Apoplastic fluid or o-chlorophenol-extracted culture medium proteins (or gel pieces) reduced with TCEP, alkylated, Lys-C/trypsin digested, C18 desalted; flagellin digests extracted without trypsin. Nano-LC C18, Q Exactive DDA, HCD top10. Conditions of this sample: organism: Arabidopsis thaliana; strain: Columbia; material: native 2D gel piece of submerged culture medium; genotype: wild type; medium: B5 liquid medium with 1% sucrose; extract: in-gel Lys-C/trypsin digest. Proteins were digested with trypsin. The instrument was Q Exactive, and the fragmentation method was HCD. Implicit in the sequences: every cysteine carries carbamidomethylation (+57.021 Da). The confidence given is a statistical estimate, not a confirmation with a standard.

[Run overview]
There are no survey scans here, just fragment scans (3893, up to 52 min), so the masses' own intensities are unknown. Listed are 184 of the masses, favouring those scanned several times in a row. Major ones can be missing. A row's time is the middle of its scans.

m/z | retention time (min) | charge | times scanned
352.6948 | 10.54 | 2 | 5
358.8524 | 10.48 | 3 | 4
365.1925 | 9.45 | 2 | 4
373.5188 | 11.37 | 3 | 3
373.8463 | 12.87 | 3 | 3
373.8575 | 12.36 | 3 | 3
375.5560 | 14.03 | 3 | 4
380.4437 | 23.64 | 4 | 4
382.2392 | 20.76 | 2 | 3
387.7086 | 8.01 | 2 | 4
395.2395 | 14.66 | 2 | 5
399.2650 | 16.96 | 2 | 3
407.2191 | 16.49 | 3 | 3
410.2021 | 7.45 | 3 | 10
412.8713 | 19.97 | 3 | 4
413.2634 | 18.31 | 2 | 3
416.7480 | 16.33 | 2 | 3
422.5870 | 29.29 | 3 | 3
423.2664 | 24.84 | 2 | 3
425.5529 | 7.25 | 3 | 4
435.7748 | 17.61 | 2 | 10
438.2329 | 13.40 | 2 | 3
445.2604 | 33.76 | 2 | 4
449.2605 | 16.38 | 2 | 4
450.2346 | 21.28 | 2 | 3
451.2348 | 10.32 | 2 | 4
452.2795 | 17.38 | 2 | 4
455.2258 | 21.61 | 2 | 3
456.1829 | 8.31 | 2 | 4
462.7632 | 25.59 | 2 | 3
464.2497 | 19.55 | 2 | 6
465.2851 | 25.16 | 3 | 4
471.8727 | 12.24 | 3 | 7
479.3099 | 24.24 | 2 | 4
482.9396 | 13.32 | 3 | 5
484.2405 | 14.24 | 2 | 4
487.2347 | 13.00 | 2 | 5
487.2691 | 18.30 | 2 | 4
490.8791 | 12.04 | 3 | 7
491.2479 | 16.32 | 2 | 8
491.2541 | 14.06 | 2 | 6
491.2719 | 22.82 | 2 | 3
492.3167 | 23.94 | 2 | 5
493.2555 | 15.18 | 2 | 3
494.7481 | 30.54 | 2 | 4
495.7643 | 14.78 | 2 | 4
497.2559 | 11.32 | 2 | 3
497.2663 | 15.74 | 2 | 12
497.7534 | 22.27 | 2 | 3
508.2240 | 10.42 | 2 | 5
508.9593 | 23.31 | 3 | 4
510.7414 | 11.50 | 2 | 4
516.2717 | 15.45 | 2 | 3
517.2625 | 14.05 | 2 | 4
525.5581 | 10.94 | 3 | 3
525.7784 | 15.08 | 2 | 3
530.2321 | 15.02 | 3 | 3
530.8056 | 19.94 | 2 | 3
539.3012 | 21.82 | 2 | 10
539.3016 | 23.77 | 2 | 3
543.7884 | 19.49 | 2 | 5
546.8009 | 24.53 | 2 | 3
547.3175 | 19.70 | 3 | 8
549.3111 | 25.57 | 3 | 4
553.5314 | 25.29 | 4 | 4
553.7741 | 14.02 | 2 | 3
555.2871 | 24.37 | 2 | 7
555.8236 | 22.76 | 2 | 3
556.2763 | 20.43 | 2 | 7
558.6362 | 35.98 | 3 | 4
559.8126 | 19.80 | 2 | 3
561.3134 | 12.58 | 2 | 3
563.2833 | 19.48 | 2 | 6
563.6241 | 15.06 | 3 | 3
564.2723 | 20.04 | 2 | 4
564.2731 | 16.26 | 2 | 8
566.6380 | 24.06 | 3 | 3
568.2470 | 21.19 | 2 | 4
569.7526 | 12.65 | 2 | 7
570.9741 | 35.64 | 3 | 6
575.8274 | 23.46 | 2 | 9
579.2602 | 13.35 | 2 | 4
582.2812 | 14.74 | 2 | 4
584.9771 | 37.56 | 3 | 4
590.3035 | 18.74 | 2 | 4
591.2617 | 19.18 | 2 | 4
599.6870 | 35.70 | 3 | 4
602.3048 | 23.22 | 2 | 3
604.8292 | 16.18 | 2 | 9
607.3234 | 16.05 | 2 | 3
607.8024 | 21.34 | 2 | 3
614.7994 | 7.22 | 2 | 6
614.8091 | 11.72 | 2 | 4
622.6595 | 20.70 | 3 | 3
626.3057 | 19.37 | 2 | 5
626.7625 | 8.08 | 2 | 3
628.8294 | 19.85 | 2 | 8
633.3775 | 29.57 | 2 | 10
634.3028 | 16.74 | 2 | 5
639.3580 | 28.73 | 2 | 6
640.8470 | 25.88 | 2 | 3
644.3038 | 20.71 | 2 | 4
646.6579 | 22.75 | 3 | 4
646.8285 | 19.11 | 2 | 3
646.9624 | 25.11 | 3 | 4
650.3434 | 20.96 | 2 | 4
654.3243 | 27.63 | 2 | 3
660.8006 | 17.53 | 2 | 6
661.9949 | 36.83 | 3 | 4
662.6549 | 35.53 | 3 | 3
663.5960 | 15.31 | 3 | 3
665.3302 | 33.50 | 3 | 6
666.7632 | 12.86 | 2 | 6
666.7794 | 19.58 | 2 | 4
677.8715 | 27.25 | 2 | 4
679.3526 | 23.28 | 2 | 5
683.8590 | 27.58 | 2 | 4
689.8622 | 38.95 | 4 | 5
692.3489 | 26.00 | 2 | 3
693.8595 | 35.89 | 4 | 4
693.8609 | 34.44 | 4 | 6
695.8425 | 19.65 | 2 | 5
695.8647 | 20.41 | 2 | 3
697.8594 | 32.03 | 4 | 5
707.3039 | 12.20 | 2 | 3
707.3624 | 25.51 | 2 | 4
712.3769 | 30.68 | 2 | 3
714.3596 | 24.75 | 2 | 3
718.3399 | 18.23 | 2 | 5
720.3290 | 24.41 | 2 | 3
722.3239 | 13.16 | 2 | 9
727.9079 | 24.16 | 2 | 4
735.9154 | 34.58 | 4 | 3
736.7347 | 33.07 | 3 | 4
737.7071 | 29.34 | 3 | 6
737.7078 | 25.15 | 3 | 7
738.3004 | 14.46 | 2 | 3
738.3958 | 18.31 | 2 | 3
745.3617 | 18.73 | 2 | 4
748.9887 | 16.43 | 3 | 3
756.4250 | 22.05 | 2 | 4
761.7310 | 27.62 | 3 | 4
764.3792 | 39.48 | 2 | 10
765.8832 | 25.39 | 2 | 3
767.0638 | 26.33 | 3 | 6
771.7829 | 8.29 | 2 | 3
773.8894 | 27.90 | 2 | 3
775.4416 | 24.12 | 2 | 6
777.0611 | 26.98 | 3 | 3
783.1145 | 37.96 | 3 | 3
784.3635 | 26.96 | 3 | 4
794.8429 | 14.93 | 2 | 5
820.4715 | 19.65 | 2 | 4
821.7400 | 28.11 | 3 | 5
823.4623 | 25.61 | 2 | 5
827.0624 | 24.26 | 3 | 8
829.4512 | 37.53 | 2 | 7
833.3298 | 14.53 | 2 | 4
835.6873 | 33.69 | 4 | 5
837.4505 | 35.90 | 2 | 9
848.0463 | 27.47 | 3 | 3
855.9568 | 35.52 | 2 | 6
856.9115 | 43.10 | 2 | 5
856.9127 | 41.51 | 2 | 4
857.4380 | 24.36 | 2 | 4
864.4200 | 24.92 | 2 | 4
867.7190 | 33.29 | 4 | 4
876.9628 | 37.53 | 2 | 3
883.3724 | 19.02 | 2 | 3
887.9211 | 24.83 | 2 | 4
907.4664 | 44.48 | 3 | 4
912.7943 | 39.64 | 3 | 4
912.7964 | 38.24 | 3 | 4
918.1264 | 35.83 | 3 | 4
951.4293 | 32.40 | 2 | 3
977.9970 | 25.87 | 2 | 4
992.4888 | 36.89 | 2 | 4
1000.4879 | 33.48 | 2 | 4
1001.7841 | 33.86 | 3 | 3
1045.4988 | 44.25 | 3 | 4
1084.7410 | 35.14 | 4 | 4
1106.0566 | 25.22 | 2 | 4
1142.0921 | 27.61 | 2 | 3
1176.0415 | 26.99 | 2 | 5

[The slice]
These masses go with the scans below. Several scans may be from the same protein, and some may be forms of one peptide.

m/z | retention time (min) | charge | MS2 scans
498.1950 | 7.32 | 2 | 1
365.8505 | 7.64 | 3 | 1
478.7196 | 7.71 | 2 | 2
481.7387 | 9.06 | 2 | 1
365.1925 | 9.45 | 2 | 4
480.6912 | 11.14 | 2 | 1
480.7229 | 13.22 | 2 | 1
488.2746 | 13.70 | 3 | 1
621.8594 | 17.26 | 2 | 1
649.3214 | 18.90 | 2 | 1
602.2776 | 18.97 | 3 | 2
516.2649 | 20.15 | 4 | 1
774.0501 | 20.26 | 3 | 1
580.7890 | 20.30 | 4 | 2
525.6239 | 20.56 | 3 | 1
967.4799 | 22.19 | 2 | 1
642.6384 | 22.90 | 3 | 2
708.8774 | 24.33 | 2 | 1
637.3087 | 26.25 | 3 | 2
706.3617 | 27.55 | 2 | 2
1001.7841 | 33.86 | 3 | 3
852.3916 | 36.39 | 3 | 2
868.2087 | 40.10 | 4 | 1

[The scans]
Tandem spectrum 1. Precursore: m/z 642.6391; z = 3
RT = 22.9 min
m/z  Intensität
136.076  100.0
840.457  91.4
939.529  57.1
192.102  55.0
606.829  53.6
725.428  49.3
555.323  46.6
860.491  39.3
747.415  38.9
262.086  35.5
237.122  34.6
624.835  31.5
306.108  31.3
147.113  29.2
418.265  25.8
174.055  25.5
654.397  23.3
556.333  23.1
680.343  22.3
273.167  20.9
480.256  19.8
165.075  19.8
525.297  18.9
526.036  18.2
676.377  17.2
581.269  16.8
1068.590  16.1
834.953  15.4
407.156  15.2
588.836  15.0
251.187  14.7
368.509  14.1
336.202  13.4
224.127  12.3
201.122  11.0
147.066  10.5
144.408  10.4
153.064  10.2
Ranked matches:
- YTNM(+15.99)FDAQVDAVHSALK, 90%
Source protein: Glucan endo-1,3-beta-glucosidase 7 (At4g34480, Q9M069, Arabidopsis thaliana)
Explained peaks: 147.11 is y1; 418.27 is y4; 555.32 is y5; 654.40 is y6; 725.43 is y7; 840.46 is y8; 939.53 is y9; 201.12 is y4-NH3^2; 525.30 is y10-H2O^2; 237.12 is a2; 262.09 is int. NM(+15.99); 136.08 is immonium Y

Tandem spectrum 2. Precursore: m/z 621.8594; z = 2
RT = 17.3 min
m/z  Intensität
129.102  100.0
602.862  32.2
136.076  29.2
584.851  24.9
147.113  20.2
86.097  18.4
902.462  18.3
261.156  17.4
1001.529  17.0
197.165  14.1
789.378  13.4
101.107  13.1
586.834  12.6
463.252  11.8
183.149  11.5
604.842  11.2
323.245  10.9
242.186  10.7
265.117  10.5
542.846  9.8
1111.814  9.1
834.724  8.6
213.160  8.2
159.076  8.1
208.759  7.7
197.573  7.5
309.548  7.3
Ranked matches:
- KLVLYYTTNK, 99%
Source protein: EP1-like glycoprotein 3 (At1g78850, Q9ZVA4, Arabidopsis thaliana) (or a close relative)
Explained peaks: 147.11 is y1; 261.16 is y2; 463.25 is y4; 789.38 is y6; 902.46 is y7; 1001.53 is y8; 242.19 is b2; 129.10 is y1-H2O; 323.25 is b3-H2O; 101.11 is a1; 86.10 is immonium L/I; 136.08 is immonium Y

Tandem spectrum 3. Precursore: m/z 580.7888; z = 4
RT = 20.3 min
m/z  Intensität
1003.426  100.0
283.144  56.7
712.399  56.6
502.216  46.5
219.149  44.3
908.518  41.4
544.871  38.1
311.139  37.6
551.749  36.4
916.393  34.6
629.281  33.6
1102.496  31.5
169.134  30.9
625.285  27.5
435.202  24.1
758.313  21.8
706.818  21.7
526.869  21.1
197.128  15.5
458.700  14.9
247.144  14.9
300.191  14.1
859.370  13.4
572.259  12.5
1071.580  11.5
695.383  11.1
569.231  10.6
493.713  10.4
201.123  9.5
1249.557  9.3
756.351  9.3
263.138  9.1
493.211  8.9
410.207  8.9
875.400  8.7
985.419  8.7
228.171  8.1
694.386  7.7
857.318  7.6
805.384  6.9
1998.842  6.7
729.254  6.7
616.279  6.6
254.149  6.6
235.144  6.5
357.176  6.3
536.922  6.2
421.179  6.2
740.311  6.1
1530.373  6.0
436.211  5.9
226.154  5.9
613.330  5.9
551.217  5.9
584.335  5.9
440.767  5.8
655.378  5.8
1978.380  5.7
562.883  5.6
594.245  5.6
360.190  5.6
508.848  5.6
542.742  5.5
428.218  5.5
Ranked matches:
- VKLDQAGPVYFVSGTEGHCQK, 99%
Source protein: Early nodulin-like protein 15 (ENODL15, Q9SZ51, Arabidopsis thaliana)
Explained peaks: 435.20 is y3; 572.26 is y4; 629.28 is y5; 859.37 is y7; 916.39 is y8; 458.70 is y8^2; 1003.43 is y9; 502.22 is y9^2; 1102.50 is y10; 551.75 is y10^2; 1249.56 is y11; 625.29 is y11^2; 706.82 is y12^2; 756.35 is y13^2; 536.92 is y14^3; 228.17 is b2; 584.34 is b5; 655.38 is b6; 712.40 is b7; 908.52 is b9; 1071.58 is b10; 740.31 is y6-H2O; 421.18 is y7-H2O^2; 985.42 is y9-H2O; 493.21 is y9-H2O^2; 542.74 is y10-H2O^2; 616.28 is y11-H2O^2; 694.39 is b7-H2O; 169.13 is int. PV-CO; 197.13 is int. PV; 219.15 is int. FV-CO; 235.14 is int. VY-CO; 247.14 is int. FV; 254.15 is int. GPV; 263.14 is int. VY; 283.14 is int. YF-CO; 311.14 is int. YF; 357.18 is int. LDQ; 360.19 is int. PVY; 410.21 is int. VYF; 493.71 is y9-H2O^2 iso1

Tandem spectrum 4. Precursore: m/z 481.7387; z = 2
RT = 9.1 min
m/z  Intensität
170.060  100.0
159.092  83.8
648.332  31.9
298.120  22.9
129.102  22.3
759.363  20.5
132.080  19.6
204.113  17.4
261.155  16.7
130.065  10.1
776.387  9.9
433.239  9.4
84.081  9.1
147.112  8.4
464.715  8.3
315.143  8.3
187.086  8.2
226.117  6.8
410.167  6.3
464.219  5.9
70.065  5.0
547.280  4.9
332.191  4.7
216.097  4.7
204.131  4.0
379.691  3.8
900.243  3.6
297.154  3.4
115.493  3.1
Ranked matches:
- WQTNTANK, 99%
Source protein: EP1-like glycoprotein 3 (At1g78850, Q9ZVA4, Arabidopsis thaliana) (or a close relative)
Explained peaks: 147.11 is y1; 261.16 is y2; 332.19 is y3; 433.24 is y4; 547.28 is y5; 648.33 is y6; 776.39 is y7; 315.14 is b2; 129.10 is y1-H2O; 759.36 is y7-NH3; 379.69 is y7-H2O^2; 298.12 is b2-NH3; 216.10 is int. TN; 84.08 is immonium K-NH3; 159.09 is immonium W

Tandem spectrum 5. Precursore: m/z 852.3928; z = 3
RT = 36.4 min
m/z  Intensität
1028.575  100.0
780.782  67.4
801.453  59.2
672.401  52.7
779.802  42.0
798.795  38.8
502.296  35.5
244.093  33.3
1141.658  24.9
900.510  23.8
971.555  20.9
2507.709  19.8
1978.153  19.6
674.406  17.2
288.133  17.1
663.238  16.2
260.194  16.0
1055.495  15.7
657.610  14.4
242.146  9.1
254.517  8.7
Ranked matches:
- DQGSCGSCWAFSAIGAVEGINQIK, 90%
Source protein: Probable cysteine protease RD21C (RD21C, Q9LT78, Arabidopsis thaliana)
Explained peaks: 260.19 is y2; 502.30 is y4; 672.40 is y6; 801.45 is y7; 900.51 is y8; 971.56 is y9; 1028.58 is y10; 1141.66 is y11; 244.09 is b2

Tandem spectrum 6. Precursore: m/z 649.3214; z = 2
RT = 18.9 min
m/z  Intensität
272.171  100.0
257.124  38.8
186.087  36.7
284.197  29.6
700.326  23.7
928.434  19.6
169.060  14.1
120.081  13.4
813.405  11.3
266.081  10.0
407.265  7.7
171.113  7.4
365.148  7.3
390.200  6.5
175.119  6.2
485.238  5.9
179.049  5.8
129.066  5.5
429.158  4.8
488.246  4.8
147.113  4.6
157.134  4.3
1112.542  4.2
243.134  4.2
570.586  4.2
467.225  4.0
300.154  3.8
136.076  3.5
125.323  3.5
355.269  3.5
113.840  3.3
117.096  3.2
Ranked matches:
- GQAIDLPDTDPR, 99%
Source protein: Purple acid phosphatase 15 (PAP15, Q9SFU3, Arabidopsis thaliana)
Explained peaks: 175.12 is y1; 272.17 is y2; 488.25 is y4; 700.33 is y6; 813.41 is y7; 928.43 is y8; 186.09 is b2; 257.12 is b3; 485.24 is b5; 169.06 is b2-NH3; 467.23 is b5-H2O; 300.15 is int. AID; 429.16 is int. PDTD

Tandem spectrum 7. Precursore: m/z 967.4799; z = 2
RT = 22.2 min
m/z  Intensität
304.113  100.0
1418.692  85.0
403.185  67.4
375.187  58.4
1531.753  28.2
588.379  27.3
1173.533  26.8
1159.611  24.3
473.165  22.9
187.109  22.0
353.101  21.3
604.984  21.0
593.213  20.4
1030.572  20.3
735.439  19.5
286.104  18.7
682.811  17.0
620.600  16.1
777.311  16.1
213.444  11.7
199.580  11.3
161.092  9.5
Ranked matches:
- TSDVIGSDEGTHFTLQVK, 90%
Source protein: PYK10-binding protein 1 (PBP1, O04314, Arabidopsis thaliana)
Explained peaks: 588.38 is y5; 735.44 is y6; 1030.57 is y9; 1159.61 is y10; 1418.69 is y13; 1531.75 is y14; 304.11 is b3; 403.19 is b4; 286.10 is b3-H2O; 161.09 is a2; 375.19 is a4

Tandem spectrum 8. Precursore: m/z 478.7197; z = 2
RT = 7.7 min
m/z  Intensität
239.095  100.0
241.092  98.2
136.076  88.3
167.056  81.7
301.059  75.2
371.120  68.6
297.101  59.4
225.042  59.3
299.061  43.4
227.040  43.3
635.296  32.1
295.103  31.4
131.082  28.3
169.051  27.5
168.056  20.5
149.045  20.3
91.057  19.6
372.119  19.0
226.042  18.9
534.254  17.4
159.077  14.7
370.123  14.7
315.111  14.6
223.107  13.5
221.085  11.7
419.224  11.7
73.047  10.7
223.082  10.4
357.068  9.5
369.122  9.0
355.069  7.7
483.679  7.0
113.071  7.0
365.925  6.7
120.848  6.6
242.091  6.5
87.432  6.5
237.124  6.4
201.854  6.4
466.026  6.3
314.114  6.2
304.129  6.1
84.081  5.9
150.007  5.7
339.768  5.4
Ranked matches:
- ASYTDGNTK, 99%
Source protein: Early nodulin-like protein 15 (ENODL15, Q9SZ51, Arabidopsis thaliana)
Explained peaks: 419.22 is y4; 534.25 is y5; 635.30 is y6; 159.08 is b2; 304.13 is b3-H2O; 131.08 is a2; 84.08 is immonium K-NH3; 136.08 is immonium Y

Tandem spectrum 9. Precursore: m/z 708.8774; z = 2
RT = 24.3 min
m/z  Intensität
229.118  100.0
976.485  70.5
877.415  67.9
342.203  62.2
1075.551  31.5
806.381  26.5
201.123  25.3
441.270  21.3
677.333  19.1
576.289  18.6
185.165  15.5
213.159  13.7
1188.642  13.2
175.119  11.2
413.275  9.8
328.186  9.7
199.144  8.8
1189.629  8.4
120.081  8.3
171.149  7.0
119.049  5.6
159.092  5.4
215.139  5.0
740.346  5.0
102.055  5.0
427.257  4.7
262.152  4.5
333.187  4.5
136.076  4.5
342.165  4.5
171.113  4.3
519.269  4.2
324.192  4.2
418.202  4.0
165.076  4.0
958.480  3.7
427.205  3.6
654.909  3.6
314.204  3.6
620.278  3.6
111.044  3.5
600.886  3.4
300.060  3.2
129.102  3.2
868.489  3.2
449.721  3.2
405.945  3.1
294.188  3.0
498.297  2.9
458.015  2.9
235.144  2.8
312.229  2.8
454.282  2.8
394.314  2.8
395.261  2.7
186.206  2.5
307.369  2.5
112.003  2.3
Ranked matches:
- VEIVVAETGWASR, 99%
Source protein: Glucan endo-1,3-beta-glucosidase 7 (At4g34480, Q9M069, Arabidopsis thaliana)
Explained peaks: 175.12 is y1; 262.15 is y2; 333.19 is y3; 519.27 is y4; 576.29 is y5; 677.33 is y6; 806.38 is y7; 877.42 is y8; 976.49 is y9; 1075.55 is y10; 1188.64 is y11; 229.12 is b2; 342.20 is b3; 441.27 is b4; 958.48 is y9-H2O; 324.19 is b3-H2O; 201.12 is a2; 314.20 is a3; 413.28 is a4; 171.11 is int. VA; 171.15 is int. VV-CO; 185.17 is int. IV-CO; 199.14 is int. VV; 213.16 is int. IV; 312.23 is int. IVV; 102.06 is immonium E; 159.09 is immonium W

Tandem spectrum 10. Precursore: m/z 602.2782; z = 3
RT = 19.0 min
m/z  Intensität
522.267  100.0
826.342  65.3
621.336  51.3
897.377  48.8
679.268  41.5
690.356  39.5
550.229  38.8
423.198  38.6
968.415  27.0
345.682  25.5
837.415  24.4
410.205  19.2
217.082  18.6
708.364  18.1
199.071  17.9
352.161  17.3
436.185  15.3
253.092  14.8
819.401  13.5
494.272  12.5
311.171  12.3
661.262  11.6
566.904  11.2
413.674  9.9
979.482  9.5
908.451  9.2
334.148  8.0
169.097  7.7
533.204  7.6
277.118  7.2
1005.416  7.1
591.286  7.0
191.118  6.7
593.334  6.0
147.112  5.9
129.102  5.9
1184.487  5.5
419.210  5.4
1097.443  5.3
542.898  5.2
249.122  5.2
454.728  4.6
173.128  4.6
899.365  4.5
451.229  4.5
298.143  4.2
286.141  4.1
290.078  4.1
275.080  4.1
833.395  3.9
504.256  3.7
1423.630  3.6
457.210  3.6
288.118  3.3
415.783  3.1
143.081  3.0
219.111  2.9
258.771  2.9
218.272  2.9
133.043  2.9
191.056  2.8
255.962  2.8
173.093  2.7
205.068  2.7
Ranked matches:
- HDVAVVSEAAFENCEK, 99%
Source protein: Blue copper protein (BCB, Q07488, Arabidopsis thaliana)
Explained peaks: 147.11 is y1; 436.19 is y3; 550.23 is y4; 679.27 is y5; 826.34 is y6; 413.67 is y6^2; 897.38 is y7; 968.42 is y8; 1097.44 is y9; 1184.49 is y10; 253.09 is b2; 352.16 is b3; 423.20 is b4; 522.27 is b5; 621.34 is b6; 311.17 is b6^2; 708.36 is b7; 837.42 is b8; 419.21 is b8^2; 908.45 is b9; 454.73 is b9^2; 979.48 is b10; 129.10 is y1-H2O; 533.20 is y4-NH3; 661.26 is y5-H2O; 334.15 is b3-H2O; 504.26 is b5-H2O; 690.36 is b7-H2O; 345.68 is b7-H2O^2; 819.40 is b8-H2O; 410.21 is b8-H2O^2; 494.27 is a5; 143.08 is int. AA; 191.12 is int. AF-CO; 199.07 is int. SE-H2O; 217.08 is int. SE; 219.11 is int. AF; 249.12 is int. FE-CO; 275.08 is int. NC; 277.12 is int. FE; 286.14 is int. DVA; 288.12 is int. SEA; 290.08 is int. CE; 133.04 is immonium C(cam)

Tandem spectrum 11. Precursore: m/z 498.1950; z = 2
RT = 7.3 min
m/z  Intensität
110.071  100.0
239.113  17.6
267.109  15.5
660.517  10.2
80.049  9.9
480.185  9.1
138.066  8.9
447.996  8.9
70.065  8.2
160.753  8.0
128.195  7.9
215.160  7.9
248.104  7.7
Ranked matches:
- HECACYR, 60%
Source protein: Gibberellin-regulated protein 7 (GASA7, O82328, Arabidopsis thaliana), if the peptide is right
Explained peaks: 267.11 is b2; 239.11 is a2; 110.07 is immonium H

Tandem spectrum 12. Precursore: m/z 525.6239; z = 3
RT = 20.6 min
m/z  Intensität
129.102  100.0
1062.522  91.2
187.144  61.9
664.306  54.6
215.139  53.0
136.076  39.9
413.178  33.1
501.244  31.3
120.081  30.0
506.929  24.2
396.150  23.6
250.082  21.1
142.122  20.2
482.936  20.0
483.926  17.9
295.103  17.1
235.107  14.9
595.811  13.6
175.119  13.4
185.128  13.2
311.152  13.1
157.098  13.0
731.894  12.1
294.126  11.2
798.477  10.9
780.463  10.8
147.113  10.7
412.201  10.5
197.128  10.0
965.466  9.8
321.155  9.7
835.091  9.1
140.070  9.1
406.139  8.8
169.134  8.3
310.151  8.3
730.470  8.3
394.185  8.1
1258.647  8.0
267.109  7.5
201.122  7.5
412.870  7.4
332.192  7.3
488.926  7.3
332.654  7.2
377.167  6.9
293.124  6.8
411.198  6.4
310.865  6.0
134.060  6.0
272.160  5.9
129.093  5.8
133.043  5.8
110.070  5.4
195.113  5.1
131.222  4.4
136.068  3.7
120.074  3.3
Ranked matches:
- ITGLKPSTIYYYR, 99%
Source protein: Purple acid phosphatase 15 (PAP15, Q9SFU3, Arabidopsis thaliana)
Explained peaks: 175.12 is y1; 501.24 is y3; 664.31 is y4; 332.65 is y4^2; 965.47 is y7; 1062.52 is y8; 595.81 is y9^2; 215.14 is b2; 272.16 is b3; 798.48 is b8; 321.16 is y2-NH3; 197.13 is b2-H2O; 780.46 is b8-H2O; 187.14 is a2; 136.08 is immonium Y

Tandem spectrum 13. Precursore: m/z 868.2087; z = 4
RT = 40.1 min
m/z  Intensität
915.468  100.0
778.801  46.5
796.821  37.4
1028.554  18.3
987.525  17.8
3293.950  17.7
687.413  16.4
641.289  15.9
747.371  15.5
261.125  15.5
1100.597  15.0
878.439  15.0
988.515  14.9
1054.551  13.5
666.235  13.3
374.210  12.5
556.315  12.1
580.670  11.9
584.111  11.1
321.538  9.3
Ranked matches:
- IM(+15.99)LITVGNEILMSNDPNLVNQLLPAMQNVQK via the M+3 peak, 75%
Source protein: Glucan endo-1,3-beta-glucosidase 7 (At4g34480, Q9M069, Arabidopsis thaliana), if the peptide is right
Explained peaks: 747.37 is y6; 915.47 is y8; 1028.55 is y9; 261.13 is b2; 374.21 is b3; 687.41 is b6; 987.53 is b9; 1100.60 is b10

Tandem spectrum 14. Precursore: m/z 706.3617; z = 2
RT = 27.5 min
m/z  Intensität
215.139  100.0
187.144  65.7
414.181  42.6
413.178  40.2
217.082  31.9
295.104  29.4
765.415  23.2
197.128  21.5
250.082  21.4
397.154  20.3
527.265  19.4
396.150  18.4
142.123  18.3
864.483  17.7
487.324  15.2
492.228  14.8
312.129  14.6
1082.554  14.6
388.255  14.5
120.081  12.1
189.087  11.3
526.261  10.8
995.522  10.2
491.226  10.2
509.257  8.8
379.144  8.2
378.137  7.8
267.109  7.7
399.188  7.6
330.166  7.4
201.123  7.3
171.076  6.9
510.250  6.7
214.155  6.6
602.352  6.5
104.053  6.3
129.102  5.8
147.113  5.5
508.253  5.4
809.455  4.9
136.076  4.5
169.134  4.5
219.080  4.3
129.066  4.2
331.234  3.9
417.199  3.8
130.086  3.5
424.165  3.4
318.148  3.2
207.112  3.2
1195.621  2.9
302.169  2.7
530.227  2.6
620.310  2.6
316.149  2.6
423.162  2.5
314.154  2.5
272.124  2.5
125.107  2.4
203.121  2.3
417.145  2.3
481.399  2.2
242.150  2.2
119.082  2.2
Ranked matches:
- TDLSMVYDVGLAK, 99%
Source protein: Glucan endo-1,3-beta-glucosidase 7 (At4g34480, Q9M069, Arabidopsis thaliana)
Explained peaks: 147.11 is y1; 331.23 is y3; 388.26 is y4; 487.32 is y5; 602.35 is y6; 765.42 is y7; 864.48 is y8; 995.52 is y9; 1082.55 is y10; 217.08 is b2; 330.17 is b3; 417.20 is b4; 129.10 is y1-H2O; 130.09 is y1-NH3; 201.12 is y2-NH3; 399.19 is b4-H2O; 530.23 is b5-H2O; 189.09 is a2; 302.17 is a3; 242.15 is int. GLA; 272.12 is int. DVG; 316.15 is int. DLS; 318.15 is int. SMV; 104.05 is immonium M; 136.08 is immonium Y

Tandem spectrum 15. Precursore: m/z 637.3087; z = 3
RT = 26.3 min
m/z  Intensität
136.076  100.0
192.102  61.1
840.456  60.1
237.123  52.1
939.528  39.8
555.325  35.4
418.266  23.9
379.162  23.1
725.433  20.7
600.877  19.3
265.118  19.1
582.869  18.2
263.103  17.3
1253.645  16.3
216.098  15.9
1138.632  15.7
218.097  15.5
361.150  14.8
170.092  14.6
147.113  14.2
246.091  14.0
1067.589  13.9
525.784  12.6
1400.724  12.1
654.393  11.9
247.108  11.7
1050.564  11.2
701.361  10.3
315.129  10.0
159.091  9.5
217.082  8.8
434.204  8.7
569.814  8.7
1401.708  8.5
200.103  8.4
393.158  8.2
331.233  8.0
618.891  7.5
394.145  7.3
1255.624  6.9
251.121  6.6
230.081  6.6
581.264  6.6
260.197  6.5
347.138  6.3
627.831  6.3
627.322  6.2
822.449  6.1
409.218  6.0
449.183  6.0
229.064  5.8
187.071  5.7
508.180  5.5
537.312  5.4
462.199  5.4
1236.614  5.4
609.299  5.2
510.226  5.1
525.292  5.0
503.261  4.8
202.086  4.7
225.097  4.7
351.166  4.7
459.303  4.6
Compared with scan 1, this peptide measures about 15.99 Da lighter. The peaks in common include scan 1's y1, y4, y5, y6, y7, y8 and y9.
Ranked matches:
- YTNMFDAQVDAVHSALK, 99%
Source protein: Glucan endo-1,3-beta-glucosidase 7 (At4g34480, Q9M069, Arabidopsis thaliana)
Explained peaks: 147.11 is y1; 260.20 is y2; 331.23 is y3; 418.27 is y4; 555.33 is y5; 654.39 is y6; 725.43 is y7; 840.46 is y8; 939.53 is y9; 1067.59 is y10; 1138.63 is y11; 569.81 is y11^2; 1253.65 is y12; 627.32 is y12^2; 1400.72 is y13; 265.12 is b2; 379.16 is b3; 537.31 is y5-H2O; 822.45 is y8-H2O; 1050.56 is y10-NH3; 525.29 is y10-H2O^2; 525.78 is y10-NH3^2; 1236.61 is y12-NH3; 247.11 is b2-H2O; 361.15 is b3-H2O; 237.12 is a2; 351.17 is a3; 187.07 is int. DA; 200.10 is int. AQ; 216.10 is int. TN; 218.10 is int. NM-CO; 225.10 is int. HS; 246.09 is int. NM; 263.10 is int. FD; 315.13 is int. DAQ; 347.14 is int. TNM; 393.16 is int. NMF; 394.15 is int. MFD; 409.22 is int. HSAL; 462.20 is int. FDAQ; 136.08 is immonium Y

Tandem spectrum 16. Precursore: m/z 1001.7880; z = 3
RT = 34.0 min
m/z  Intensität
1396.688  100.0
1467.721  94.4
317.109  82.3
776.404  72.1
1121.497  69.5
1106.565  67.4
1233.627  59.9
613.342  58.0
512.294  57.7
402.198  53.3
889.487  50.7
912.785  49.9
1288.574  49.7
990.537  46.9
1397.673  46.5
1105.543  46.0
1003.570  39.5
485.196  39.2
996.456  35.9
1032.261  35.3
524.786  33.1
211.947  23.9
Ranked matches:
- SGGDLSVFYSCSFEAYQDTLYTHSLR, 90%
Source protein: Probable pectinesterase/pectinesterase inhibitor 20 (PME20, O22256, Arabidopsis thaliana)
Explained peaks: 512.29 is y4; 613.34 is y5; 776.40 is y6; 889.49 is y7; 990.54 is y8; 1233.63 is y10; 1396.69 is y11; 1467.72 is y12; 317.11 is b4

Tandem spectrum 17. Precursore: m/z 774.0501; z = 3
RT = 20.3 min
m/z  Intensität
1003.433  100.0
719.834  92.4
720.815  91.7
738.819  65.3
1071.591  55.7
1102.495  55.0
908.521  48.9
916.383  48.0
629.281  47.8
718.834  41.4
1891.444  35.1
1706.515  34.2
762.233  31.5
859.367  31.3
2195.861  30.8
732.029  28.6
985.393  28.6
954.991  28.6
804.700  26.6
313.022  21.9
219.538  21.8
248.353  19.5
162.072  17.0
The same neutral mass as scan 3, in a different charge state and at about the same time. The peaks in common include scan 3's b9, b10, y5, y7, y8, y9 and y10.
Ranked matches:
- VKLDQAGPVYFVSGTEGHCQK, 90%
Source protein: Early nodulin-like protein 15 (ENODL15, Q9SZ51, Arabidopsis thaliana)
Explained peaks: 629.28 is y5; 859.37 is y7; 916.38 is y8; 1003.43 is y9; 1102.50 is y10; 908.52 is b9; 1071.59 is b10

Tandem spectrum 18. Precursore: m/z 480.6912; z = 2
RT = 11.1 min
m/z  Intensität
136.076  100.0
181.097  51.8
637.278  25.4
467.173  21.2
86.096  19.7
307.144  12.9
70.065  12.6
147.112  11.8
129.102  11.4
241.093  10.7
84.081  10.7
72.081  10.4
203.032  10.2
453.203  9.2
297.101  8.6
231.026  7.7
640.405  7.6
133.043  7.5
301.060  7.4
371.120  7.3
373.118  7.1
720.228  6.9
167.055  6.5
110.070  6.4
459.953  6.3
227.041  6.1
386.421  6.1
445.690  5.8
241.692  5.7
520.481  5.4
Ranked matches:
- YCGICCK, 98%
Source protein: Gibberellin-regulated protein 7 (GASA7, O82328, Arabidopsis thaliana)
Explained peaks: 147.11 is y1; 307.14 is y2; 467.17 is y3; 637.28 is y5; 129.10 is y1-H2O; 84.08 is immonium K-NH3; 86.10 is immonium L/I; 133.04 is immonium C(cam); 136.08 is immonium Y

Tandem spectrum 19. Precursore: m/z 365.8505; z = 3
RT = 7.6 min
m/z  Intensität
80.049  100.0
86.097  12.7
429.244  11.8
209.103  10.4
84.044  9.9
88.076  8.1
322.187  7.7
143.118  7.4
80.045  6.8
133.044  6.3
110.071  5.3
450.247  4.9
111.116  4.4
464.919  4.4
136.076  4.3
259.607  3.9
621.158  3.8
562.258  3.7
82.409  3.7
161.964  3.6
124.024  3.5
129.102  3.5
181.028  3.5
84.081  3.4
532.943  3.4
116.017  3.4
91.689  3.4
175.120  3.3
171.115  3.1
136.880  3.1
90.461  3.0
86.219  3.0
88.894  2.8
Ranked matches:
- AHLQCGPGQK, 90%
Source protein: Beta-galactosidase 1 (BGAL1, Q9SCW1, Arabidopsis thaliana)
Explained peaks: 429.24 is y4; 209.10 is b2; 322.19 is b3; 450.25 is b4; 129.10 is y1-H2O; 84.04 is immonium Q-NH3; 84.08 is immonium K-NH3; 86.10 is immonium L/I; 110.07 is immonium H; 133.04 is immonium C(cam)

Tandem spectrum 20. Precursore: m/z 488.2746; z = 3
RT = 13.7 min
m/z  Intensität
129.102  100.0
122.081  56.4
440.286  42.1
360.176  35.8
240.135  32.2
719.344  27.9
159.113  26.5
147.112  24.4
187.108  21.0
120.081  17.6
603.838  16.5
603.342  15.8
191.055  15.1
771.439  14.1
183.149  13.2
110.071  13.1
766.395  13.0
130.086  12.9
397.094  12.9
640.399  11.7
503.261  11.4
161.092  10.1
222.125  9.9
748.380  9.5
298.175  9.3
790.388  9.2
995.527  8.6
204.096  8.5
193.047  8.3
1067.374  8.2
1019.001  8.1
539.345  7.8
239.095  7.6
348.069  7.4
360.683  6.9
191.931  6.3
Ranked matches:
- EKPISHMTVPPVK, 99%
Source protein: Blue copper protein (BCB, Q07488, Arabidopsis thaliana)
Explained peaks: 147.11 is y1; 440.29 is y4; 539.35 is y5; 640.40 is y6; 771.44 is y7; 995.53 is y9; 603.34 is y11^2; 129.10 is y1-H2O; 130.09 is y1-NH3; 240.14 is b2-H2O; 503.26 is b9-H2O^2; 298.18 is int. PIS; 110.07 is immonium H; 603.84 is y11^2 iso1

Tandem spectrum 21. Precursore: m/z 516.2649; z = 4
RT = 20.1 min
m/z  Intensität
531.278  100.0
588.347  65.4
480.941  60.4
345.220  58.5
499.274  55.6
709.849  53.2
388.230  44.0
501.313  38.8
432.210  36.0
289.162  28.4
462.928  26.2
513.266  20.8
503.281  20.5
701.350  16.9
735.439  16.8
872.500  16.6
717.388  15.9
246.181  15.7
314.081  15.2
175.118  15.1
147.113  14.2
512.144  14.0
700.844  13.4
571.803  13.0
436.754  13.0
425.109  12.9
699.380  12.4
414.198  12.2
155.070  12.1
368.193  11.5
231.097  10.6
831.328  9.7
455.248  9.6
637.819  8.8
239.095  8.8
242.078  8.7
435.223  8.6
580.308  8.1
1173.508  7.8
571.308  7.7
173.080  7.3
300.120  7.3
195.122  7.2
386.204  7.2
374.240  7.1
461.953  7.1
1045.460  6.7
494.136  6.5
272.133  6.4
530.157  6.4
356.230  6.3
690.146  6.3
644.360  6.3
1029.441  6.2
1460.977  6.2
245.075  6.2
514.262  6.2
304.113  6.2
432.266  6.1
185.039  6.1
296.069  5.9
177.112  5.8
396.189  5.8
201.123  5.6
Ranked matches:
- KTSDVIGSDEGTHFTLQVK, 99%
Source protein: PYK10-binding protein 1 (PBP1, O04314, Arabidopsis thaliana)
Explained peaks: 147.11 is y1; 246.18 is y2; 374.24 is y3; 735.44 is y6; 872.50 is y7; 436.75 is y7^2; 580.31 is y10^2; 637.82 is y11^2; 709.85 is y13^2; 432.21 is b4; 531.28 is b5; 644.36 is b6; 356.23 is y3-H2O; 571.31 is y10-H2O^2; 700.84 is y13-H2O^2; 414.20 is b4-H2O; 513.27 is b5-H2O; 503.28 is a5; 304.11 is int. TSD; 701.35 is y13-H2O^2 iso1

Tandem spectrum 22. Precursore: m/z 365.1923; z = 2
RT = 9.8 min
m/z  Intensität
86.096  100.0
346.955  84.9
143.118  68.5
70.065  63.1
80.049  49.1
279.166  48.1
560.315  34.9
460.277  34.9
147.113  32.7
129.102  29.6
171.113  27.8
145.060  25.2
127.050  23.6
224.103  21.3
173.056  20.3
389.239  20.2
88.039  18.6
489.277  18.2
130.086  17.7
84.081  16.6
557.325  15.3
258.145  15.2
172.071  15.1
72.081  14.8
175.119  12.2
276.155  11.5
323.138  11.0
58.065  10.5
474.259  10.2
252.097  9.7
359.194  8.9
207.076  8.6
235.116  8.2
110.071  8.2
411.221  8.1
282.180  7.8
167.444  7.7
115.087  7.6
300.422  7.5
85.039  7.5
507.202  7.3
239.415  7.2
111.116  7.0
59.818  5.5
Ranked matches:
- DGPALEK, 99%
Source protein: Gibberellin-regulated protein 7 (GASA7, O82328, Arabidopsis thaliana) (or a close relative)
Explained peaks: 147.11 is y1; 276.16 is y2; 389.24 is y3; 460.28 is y4; 557.33 is y5; 279.17 is y5^2; 173.06 is b2; 129.10 is y1-H2O; 130.09 is y1-NH3; 258.15 is y2-H2O; 252.10 is b3-H2O; 323.14 is b4-H2O; 88.04 is a1; 145.06 is a2; 282.18 is int. PAL; 411.22 is int. PALE; 70.07 is immonium P; 84.08 is immonium K-NH3; 86.10 is immonium L/I

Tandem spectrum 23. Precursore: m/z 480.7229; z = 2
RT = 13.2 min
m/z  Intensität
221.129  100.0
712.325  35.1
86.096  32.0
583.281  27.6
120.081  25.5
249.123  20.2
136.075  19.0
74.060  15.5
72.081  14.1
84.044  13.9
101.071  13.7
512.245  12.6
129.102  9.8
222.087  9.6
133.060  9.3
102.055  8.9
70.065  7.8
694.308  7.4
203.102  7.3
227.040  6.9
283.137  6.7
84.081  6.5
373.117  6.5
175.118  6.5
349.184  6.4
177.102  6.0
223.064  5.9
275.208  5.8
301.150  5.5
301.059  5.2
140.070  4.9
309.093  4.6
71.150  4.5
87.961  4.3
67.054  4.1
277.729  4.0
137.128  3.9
Ranked matches:
- TFEAYSSR, 99%
Source protein: Purple acid phosphatase 15 (PAP15, Q9SFU3, Arabidopsis thaliana)
Explained peaks: 175.12 is y1; 349.18 is y3; 512.25 is y4; 583.28 is y5; 712.33 is y6; 249.12 is b2; 283.14 is y5-H2O^2; 694.31 is y6-H2O; 74.06 is a1; 221.13 is a2; 84.04 is immonium E-H2O; 102.06 is immonium E; 120.08 is immonium F; 136.08 is immonium Y

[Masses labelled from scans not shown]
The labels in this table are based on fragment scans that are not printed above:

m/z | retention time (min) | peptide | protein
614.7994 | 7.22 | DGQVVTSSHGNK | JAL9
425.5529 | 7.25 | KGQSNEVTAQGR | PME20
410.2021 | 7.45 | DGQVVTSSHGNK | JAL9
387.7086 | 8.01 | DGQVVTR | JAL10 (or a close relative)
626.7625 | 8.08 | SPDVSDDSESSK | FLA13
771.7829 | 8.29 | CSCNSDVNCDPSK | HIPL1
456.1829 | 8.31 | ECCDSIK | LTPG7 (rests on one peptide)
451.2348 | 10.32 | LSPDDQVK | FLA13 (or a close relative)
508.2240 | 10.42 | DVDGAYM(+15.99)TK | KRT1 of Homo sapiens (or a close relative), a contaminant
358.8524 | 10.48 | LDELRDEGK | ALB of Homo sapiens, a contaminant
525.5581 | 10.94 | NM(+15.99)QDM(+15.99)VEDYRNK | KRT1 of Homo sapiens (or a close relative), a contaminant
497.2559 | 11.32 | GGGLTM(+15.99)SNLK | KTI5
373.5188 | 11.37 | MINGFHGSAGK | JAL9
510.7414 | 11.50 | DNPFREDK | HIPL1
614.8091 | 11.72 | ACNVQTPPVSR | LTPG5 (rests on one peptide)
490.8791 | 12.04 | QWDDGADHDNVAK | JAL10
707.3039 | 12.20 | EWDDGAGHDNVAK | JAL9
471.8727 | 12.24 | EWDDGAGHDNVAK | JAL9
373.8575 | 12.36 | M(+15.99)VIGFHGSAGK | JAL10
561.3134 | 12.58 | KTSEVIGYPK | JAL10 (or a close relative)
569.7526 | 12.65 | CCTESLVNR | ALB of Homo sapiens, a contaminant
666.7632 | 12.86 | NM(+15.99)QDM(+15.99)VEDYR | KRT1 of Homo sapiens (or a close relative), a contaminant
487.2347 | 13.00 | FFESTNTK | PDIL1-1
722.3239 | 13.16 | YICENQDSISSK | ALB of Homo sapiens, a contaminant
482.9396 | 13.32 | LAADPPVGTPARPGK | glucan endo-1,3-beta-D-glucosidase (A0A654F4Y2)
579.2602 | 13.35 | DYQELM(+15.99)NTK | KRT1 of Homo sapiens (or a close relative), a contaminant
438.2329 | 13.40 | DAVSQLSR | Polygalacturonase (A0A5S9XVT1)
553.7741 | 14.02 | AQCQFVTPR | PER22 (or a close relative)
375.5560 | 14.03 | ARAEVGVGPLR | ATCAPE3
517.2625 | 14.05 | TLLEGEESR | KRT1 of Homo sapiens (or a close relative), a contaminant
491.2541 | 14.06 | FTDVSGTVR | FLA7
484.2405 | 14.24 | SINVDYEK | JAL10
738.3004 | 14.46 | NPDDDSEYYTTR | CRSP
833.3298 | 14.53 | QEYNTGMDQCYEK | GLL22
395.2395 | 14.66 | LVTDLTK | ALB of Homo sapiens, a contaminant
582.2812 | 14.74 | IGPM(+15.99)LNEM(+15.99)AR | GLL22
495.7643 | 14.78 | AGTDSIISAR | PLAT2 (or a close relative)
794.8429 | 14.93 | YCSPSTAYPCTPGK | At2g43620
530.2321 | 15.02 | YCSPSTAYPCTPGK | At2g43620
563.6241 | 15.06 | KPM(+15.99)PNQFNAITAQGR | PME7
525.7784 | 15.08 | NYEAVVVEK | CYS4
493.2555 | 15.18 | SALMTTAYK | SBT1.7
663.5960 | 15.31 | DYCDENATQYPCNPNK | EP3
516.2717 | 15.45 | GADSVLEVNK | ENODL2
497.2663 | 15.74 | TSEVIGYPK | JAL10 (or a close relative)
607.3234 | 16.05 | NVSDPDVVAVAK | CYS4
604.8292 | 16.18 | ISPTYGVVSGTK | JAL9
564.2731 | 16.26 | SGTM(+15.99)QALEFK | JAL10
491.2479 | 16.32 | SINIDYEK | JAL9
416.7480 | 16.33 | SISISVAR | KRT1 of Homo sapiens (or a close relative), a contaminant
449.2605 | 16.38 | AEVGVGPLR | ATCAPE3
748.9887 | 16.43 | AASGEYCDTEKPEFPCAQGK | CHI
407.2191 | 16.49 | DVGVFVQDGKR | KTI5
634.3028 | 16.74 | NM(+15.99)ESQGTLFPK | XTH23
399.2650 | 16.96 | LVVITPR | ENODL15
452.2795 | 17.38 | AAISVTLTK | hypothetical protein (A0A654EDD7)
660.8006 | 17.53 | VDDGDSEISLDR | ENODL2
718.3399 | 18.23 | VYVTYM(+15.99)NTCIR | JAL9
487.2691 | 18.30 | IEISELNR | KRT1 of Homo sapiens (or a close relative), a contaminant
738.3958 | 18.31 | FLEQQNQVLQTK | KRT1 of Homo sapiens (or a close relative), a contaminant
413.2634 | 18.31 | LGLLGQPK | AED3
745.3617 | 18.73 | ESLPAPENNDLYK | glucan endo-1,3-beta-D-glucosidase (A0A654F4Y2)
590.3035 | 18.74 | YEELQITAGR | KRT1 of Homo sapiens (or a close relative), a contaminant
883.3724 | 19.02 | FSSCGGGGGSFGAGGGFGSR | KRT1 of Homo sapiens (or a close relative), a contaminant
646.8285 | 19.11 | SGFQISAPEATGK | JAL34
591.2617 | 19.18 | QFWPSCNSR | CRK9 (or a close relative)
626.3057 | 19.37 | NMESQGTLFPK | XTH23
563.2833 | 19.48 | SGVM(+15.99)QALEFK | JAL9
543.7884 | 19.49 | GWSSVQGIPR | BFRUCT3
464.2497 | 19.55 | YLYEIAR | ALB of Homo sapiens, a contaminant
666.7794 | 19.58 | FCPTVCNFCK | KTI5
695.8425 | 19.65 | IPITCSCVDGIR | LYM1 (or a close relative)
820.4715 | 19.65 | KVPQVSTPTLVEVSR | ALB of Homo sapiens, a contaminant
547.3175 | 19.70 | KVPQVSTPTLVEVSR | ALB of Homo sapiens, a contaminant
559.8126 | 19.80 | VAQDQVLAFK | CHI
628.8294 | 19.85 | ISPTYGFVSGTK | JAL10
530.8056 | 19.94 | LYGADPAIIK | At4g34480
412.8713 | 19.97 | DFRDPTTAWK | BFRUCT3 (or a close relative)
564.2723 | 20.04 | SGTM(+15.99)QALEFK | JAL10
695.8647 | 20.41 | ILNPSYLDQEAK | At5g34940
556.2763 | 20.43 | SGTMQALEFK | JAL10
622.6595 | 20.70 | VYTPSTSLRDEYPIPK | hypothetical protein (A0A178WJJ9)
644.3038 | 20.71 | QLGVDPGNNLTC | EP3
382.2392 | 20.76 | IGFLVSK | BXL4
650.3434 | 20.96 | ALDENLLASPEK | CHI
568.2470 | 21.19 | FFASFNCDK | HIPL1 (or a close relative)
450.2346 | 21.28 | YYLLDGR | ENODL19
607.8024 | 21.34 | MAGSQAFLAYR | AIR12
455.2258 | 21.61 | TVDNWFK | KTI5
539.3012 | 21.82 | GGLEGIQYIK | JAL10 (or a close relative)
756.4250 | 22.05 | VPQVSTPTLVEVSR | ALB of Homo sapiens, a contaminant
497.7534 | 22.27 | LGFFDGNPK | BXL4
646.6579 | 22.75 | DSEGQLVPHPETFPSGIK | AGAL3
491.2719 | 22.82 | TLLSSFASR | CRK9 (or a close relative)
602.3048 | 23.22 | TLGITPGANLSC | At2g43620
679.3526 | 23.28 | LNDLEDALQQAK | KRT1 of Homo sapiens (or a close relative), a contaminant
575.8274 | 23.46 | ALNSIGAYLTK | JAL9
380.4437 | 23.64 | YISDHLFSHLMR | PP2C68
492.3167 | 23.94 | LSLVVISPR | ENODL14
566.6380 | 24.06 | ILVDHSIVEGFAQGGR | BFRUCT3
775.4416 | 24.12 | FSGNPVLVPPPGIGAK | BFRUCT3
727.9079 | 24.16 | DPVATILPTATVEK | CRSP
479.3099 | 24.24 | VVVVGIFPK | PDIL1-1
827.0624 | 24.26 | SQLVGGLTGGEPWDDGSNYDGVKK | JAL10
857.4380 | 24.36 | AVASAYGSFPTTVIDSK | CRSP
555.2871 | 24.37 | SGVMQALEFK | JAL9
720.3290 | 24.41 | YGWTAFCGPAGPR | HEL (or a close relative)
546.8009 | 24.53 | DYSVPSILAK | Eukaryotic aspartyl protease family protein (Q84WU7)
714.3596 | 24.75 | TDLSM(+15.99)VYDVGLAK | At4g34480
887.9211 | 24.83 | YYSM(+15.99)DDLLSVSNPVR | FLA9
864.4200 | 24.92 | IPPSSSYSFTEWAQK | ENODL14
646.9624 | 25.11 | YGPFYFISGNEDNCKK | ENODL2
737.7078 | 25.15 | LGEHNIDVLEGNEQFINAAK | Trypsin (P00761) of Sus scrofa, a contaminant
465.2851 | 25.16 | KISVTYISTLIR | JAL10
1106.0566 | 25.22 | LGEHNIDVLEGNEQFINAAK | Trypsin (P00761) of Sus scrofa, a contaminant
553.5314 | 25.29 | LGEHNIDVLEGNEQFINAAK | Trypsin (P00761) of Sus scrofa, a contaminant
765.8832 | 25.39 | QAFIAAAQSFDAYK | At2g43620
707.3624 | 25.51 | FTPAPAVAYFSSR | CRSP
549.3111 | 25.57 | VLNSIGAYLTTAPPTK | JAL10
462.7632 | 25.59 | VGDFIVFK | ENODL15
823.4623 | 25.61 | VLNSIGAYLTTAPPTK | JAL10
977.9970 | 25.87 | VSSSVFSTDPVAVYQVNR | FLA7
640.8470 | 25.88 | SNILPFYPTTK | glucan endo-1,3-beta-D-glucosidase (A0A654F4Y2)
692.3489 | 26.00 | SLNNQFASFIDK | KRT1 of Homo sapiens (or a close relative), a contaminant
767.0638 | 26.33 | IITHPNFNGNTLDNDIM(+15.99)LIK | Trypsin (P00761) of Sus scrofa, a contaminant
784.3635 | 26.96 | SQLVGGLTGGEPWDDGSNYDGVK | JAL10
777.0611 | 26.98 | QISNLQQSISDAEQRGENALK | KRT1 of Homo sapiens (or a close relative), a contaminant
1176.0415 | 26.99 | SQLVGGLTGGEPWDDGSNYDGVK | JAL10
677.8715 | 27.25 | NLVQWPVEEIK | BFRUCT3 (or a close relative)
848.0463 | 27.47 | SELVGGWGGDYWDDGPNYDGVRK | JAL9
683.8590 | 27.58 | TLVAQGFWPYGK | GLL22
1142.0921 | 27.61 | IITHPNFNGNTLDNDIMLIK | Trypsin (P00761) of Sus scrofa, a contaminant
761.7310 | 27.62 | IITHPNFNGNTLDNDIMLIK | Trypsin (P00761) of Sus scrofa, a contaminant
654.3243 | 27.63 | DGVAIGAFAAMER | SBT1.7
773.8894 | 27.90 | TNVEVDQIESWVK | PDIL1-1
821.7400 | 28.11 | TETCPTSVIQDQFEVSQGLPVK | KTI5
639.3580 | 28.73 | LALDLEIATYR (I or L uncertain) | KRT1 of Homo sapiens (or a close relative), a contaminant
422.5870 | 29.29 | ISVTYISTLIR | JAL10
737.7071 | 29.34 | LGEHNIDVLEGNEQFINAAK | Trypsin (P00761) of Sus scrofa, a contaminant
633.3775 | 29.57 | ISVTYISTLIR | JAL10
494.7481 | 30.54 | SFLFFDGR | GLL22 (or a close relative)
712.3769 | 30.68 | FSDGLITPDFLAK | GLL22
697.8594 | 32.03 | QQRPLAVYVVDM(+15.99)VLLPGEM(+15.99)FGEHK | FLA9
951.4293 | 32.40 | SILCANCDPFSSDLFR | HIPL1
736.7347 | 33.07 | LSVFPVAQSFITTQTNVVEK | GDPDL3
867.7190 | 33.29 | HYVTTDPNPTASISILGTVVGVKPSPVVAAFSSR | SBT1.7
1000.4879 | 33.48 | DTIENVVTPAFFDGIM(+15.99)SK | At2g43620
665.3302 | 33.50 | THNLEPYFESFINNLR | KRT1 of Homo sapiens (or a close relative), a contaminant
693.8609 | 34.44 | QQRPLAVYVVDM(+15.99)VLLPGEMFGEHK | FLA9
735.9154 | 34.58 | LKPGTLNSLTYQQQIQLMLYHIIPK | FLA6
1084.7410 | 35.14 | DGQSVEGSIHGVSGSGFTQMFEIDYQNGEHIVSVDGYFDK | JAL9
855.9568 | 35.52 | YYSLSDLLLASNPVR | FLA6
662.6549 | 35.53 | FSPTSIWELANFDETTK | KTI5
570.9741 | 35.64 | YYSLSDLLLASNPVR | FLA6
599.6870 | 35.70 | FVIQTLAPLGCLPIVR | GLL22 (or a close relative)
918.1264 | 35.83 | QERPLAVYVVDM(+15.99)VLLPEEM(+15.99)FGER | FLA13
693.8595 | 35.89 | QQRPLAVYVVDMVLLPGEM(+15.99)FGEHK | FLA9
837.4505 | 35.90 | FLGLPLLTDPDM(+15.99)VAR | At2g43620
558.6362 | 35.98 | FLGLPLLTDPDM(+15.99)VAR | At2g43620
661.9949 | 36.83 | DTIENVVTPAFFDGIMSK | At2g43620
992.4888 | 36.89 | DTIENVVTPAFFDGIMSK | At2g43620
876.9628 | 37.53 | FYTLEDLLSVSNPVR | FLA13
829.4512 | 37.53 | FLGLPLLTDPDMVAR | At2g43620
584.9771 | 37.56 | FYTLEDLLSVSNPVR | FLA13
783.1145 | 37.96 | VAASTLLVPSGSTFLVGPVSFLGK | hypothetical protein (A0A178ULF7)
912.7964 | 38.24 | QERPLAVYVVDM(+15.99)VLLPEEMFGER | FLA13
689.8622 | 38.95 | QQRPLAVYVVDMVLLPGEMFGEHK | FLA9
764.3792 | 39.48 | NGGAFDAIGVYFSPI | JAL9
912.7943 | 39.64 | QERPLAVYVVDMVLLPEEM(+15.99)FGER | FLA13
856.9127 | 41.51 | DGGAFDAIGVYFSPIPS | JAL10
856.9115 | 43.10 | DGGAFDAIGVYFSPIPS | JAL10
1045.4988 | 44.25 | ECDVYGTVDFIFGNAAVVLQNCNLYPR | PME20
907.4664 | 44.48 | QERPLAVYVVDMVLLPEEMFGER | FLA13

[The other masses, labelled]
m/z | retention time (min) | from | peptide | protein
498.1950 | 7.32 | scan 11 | HECACYR (uncertain) | GASA7, if the peptide is right
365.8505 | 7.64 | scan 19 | AHLQCGPGQK | BGAL1
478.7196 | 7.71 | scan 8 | ASYTDGNTK | ENODL15
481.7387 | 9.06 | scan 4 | WQTNTANK | At1g78850 (or a close relative)
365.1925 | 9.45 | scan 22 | DGPALEK | GASA7 (or a close relative)
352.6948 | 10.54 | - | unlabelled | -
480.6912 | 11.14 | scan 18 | YCGICCK | GASA7
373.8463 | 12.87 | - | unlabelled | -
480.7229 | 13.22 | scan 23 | TFEAYSSR | PAP15
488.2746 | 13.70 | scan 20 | EKPISHMTVPPVK | BCB
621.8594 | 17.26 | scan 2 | KLVLYYTTNK | At1g78850 (or a close relative)
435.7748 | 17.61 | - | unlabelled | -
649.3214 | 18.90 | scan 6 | GQAIDLPDTDPR | PAP15
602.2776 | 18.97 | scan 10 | HDVAVVSEAAFENCEK | BCB
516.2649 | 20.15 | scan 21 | KTSDVIGSDEGTHFTLQVK | PBP1
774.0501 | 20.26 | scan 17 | VKLDQAGPVYFVSGTEGHCQK | ENODL15
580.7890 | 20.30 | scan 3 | VKLDQAGPVYFVSGTEGHCQK | ENODL15
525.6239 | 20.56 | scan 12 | ITGLKPSTIYYYR | PAP15
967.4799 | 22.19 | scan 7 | TSDVIGSDEGTHFTLQVK | PBP1
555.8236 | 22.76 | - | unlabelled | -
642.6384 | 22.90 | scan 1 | YTNM(+15.99)FDAQVDAVHSALK | At4g34480
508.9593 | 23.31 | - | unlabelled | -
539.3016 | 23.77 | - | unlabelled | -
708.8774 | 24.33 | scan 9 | VEIVVAETGWASR | At4g34480
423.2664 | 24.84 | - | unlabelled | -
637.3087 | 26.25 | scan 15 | YTNMFDAQVDAVHSALK | At4g34480
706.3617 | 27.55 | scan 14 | TDLSMVYDVGLAK | At4g34480
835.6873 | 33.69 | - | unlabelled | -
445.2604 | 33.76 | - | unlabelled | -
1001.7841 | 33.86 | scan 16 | SGGDLSVFYSCSFEAYQDTLYTHSLR | PME20
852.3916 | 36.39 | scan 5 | DQGSCGSCWAFSAIGAVEGINQIK | RD21C
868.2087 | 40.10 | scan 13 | IM(+15.99)LITVGNEILMSNDPNLVNQLLPAMQNVQK via the M+3 peak (uncertain) | At4g34480, if the peptide is right

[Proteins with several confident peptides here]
- Scans 1, 9, 14 and 15: 3 peptides of Glucan endo-1,3-beta-glucosidase 7 (At4g34480, Q9M069, Arabidopsis thaliana). These scans cover residues 235-251, 258-270 and 335-347 of its 504 residues. Scan 13 may belong here too.
- Scans 2 and 4: 2 peptides of EP1-like glycoprotein 3 (At1g78850, Q9ZVA4, Arabidopsis thaliana). These scans cover residues 124-131 and 201-210 of its 441 residues. Each could also come from a close relative.
- Scans 3, 8 and 17: 2 peptides of Early nodulin-like protein 15 (ENODL15, Q9SZ51, Arabidopsis thaliana). These scans cover residues 90-119 of its 177 residues.
- Scans 6, 12 and 23: 3 peptides of Purple acid phosphatase 15 (PAP15, Q9SFU3, Arabidopsis thaliana). These scans cover residues 43-54, 147-159 and 288-295 of its 532 residues.
- Scans 7 and 21: 2 peptides of PYK10-binding protein 1 (PBP1, O04314, Arabidopsis thaliana). These scans cover residues 100-118 of its 298 residues.
- Scans 10 and 20: 2 peptides of Blue copper protein (BCB, Q07488, Arabidopsis thaliana). These scans cover residues 66-94 of its 196 residues.
- Scans 18 and 22: 2 peptides of Gibberellin-regulated protein 7 (GASA7, O82328, Arabidopsis thaliana). These scans cover residues 42-48 and 70-76 of its 108 residues. 1 of the peptides could also come from a close relative. Scan 11 may belong here too.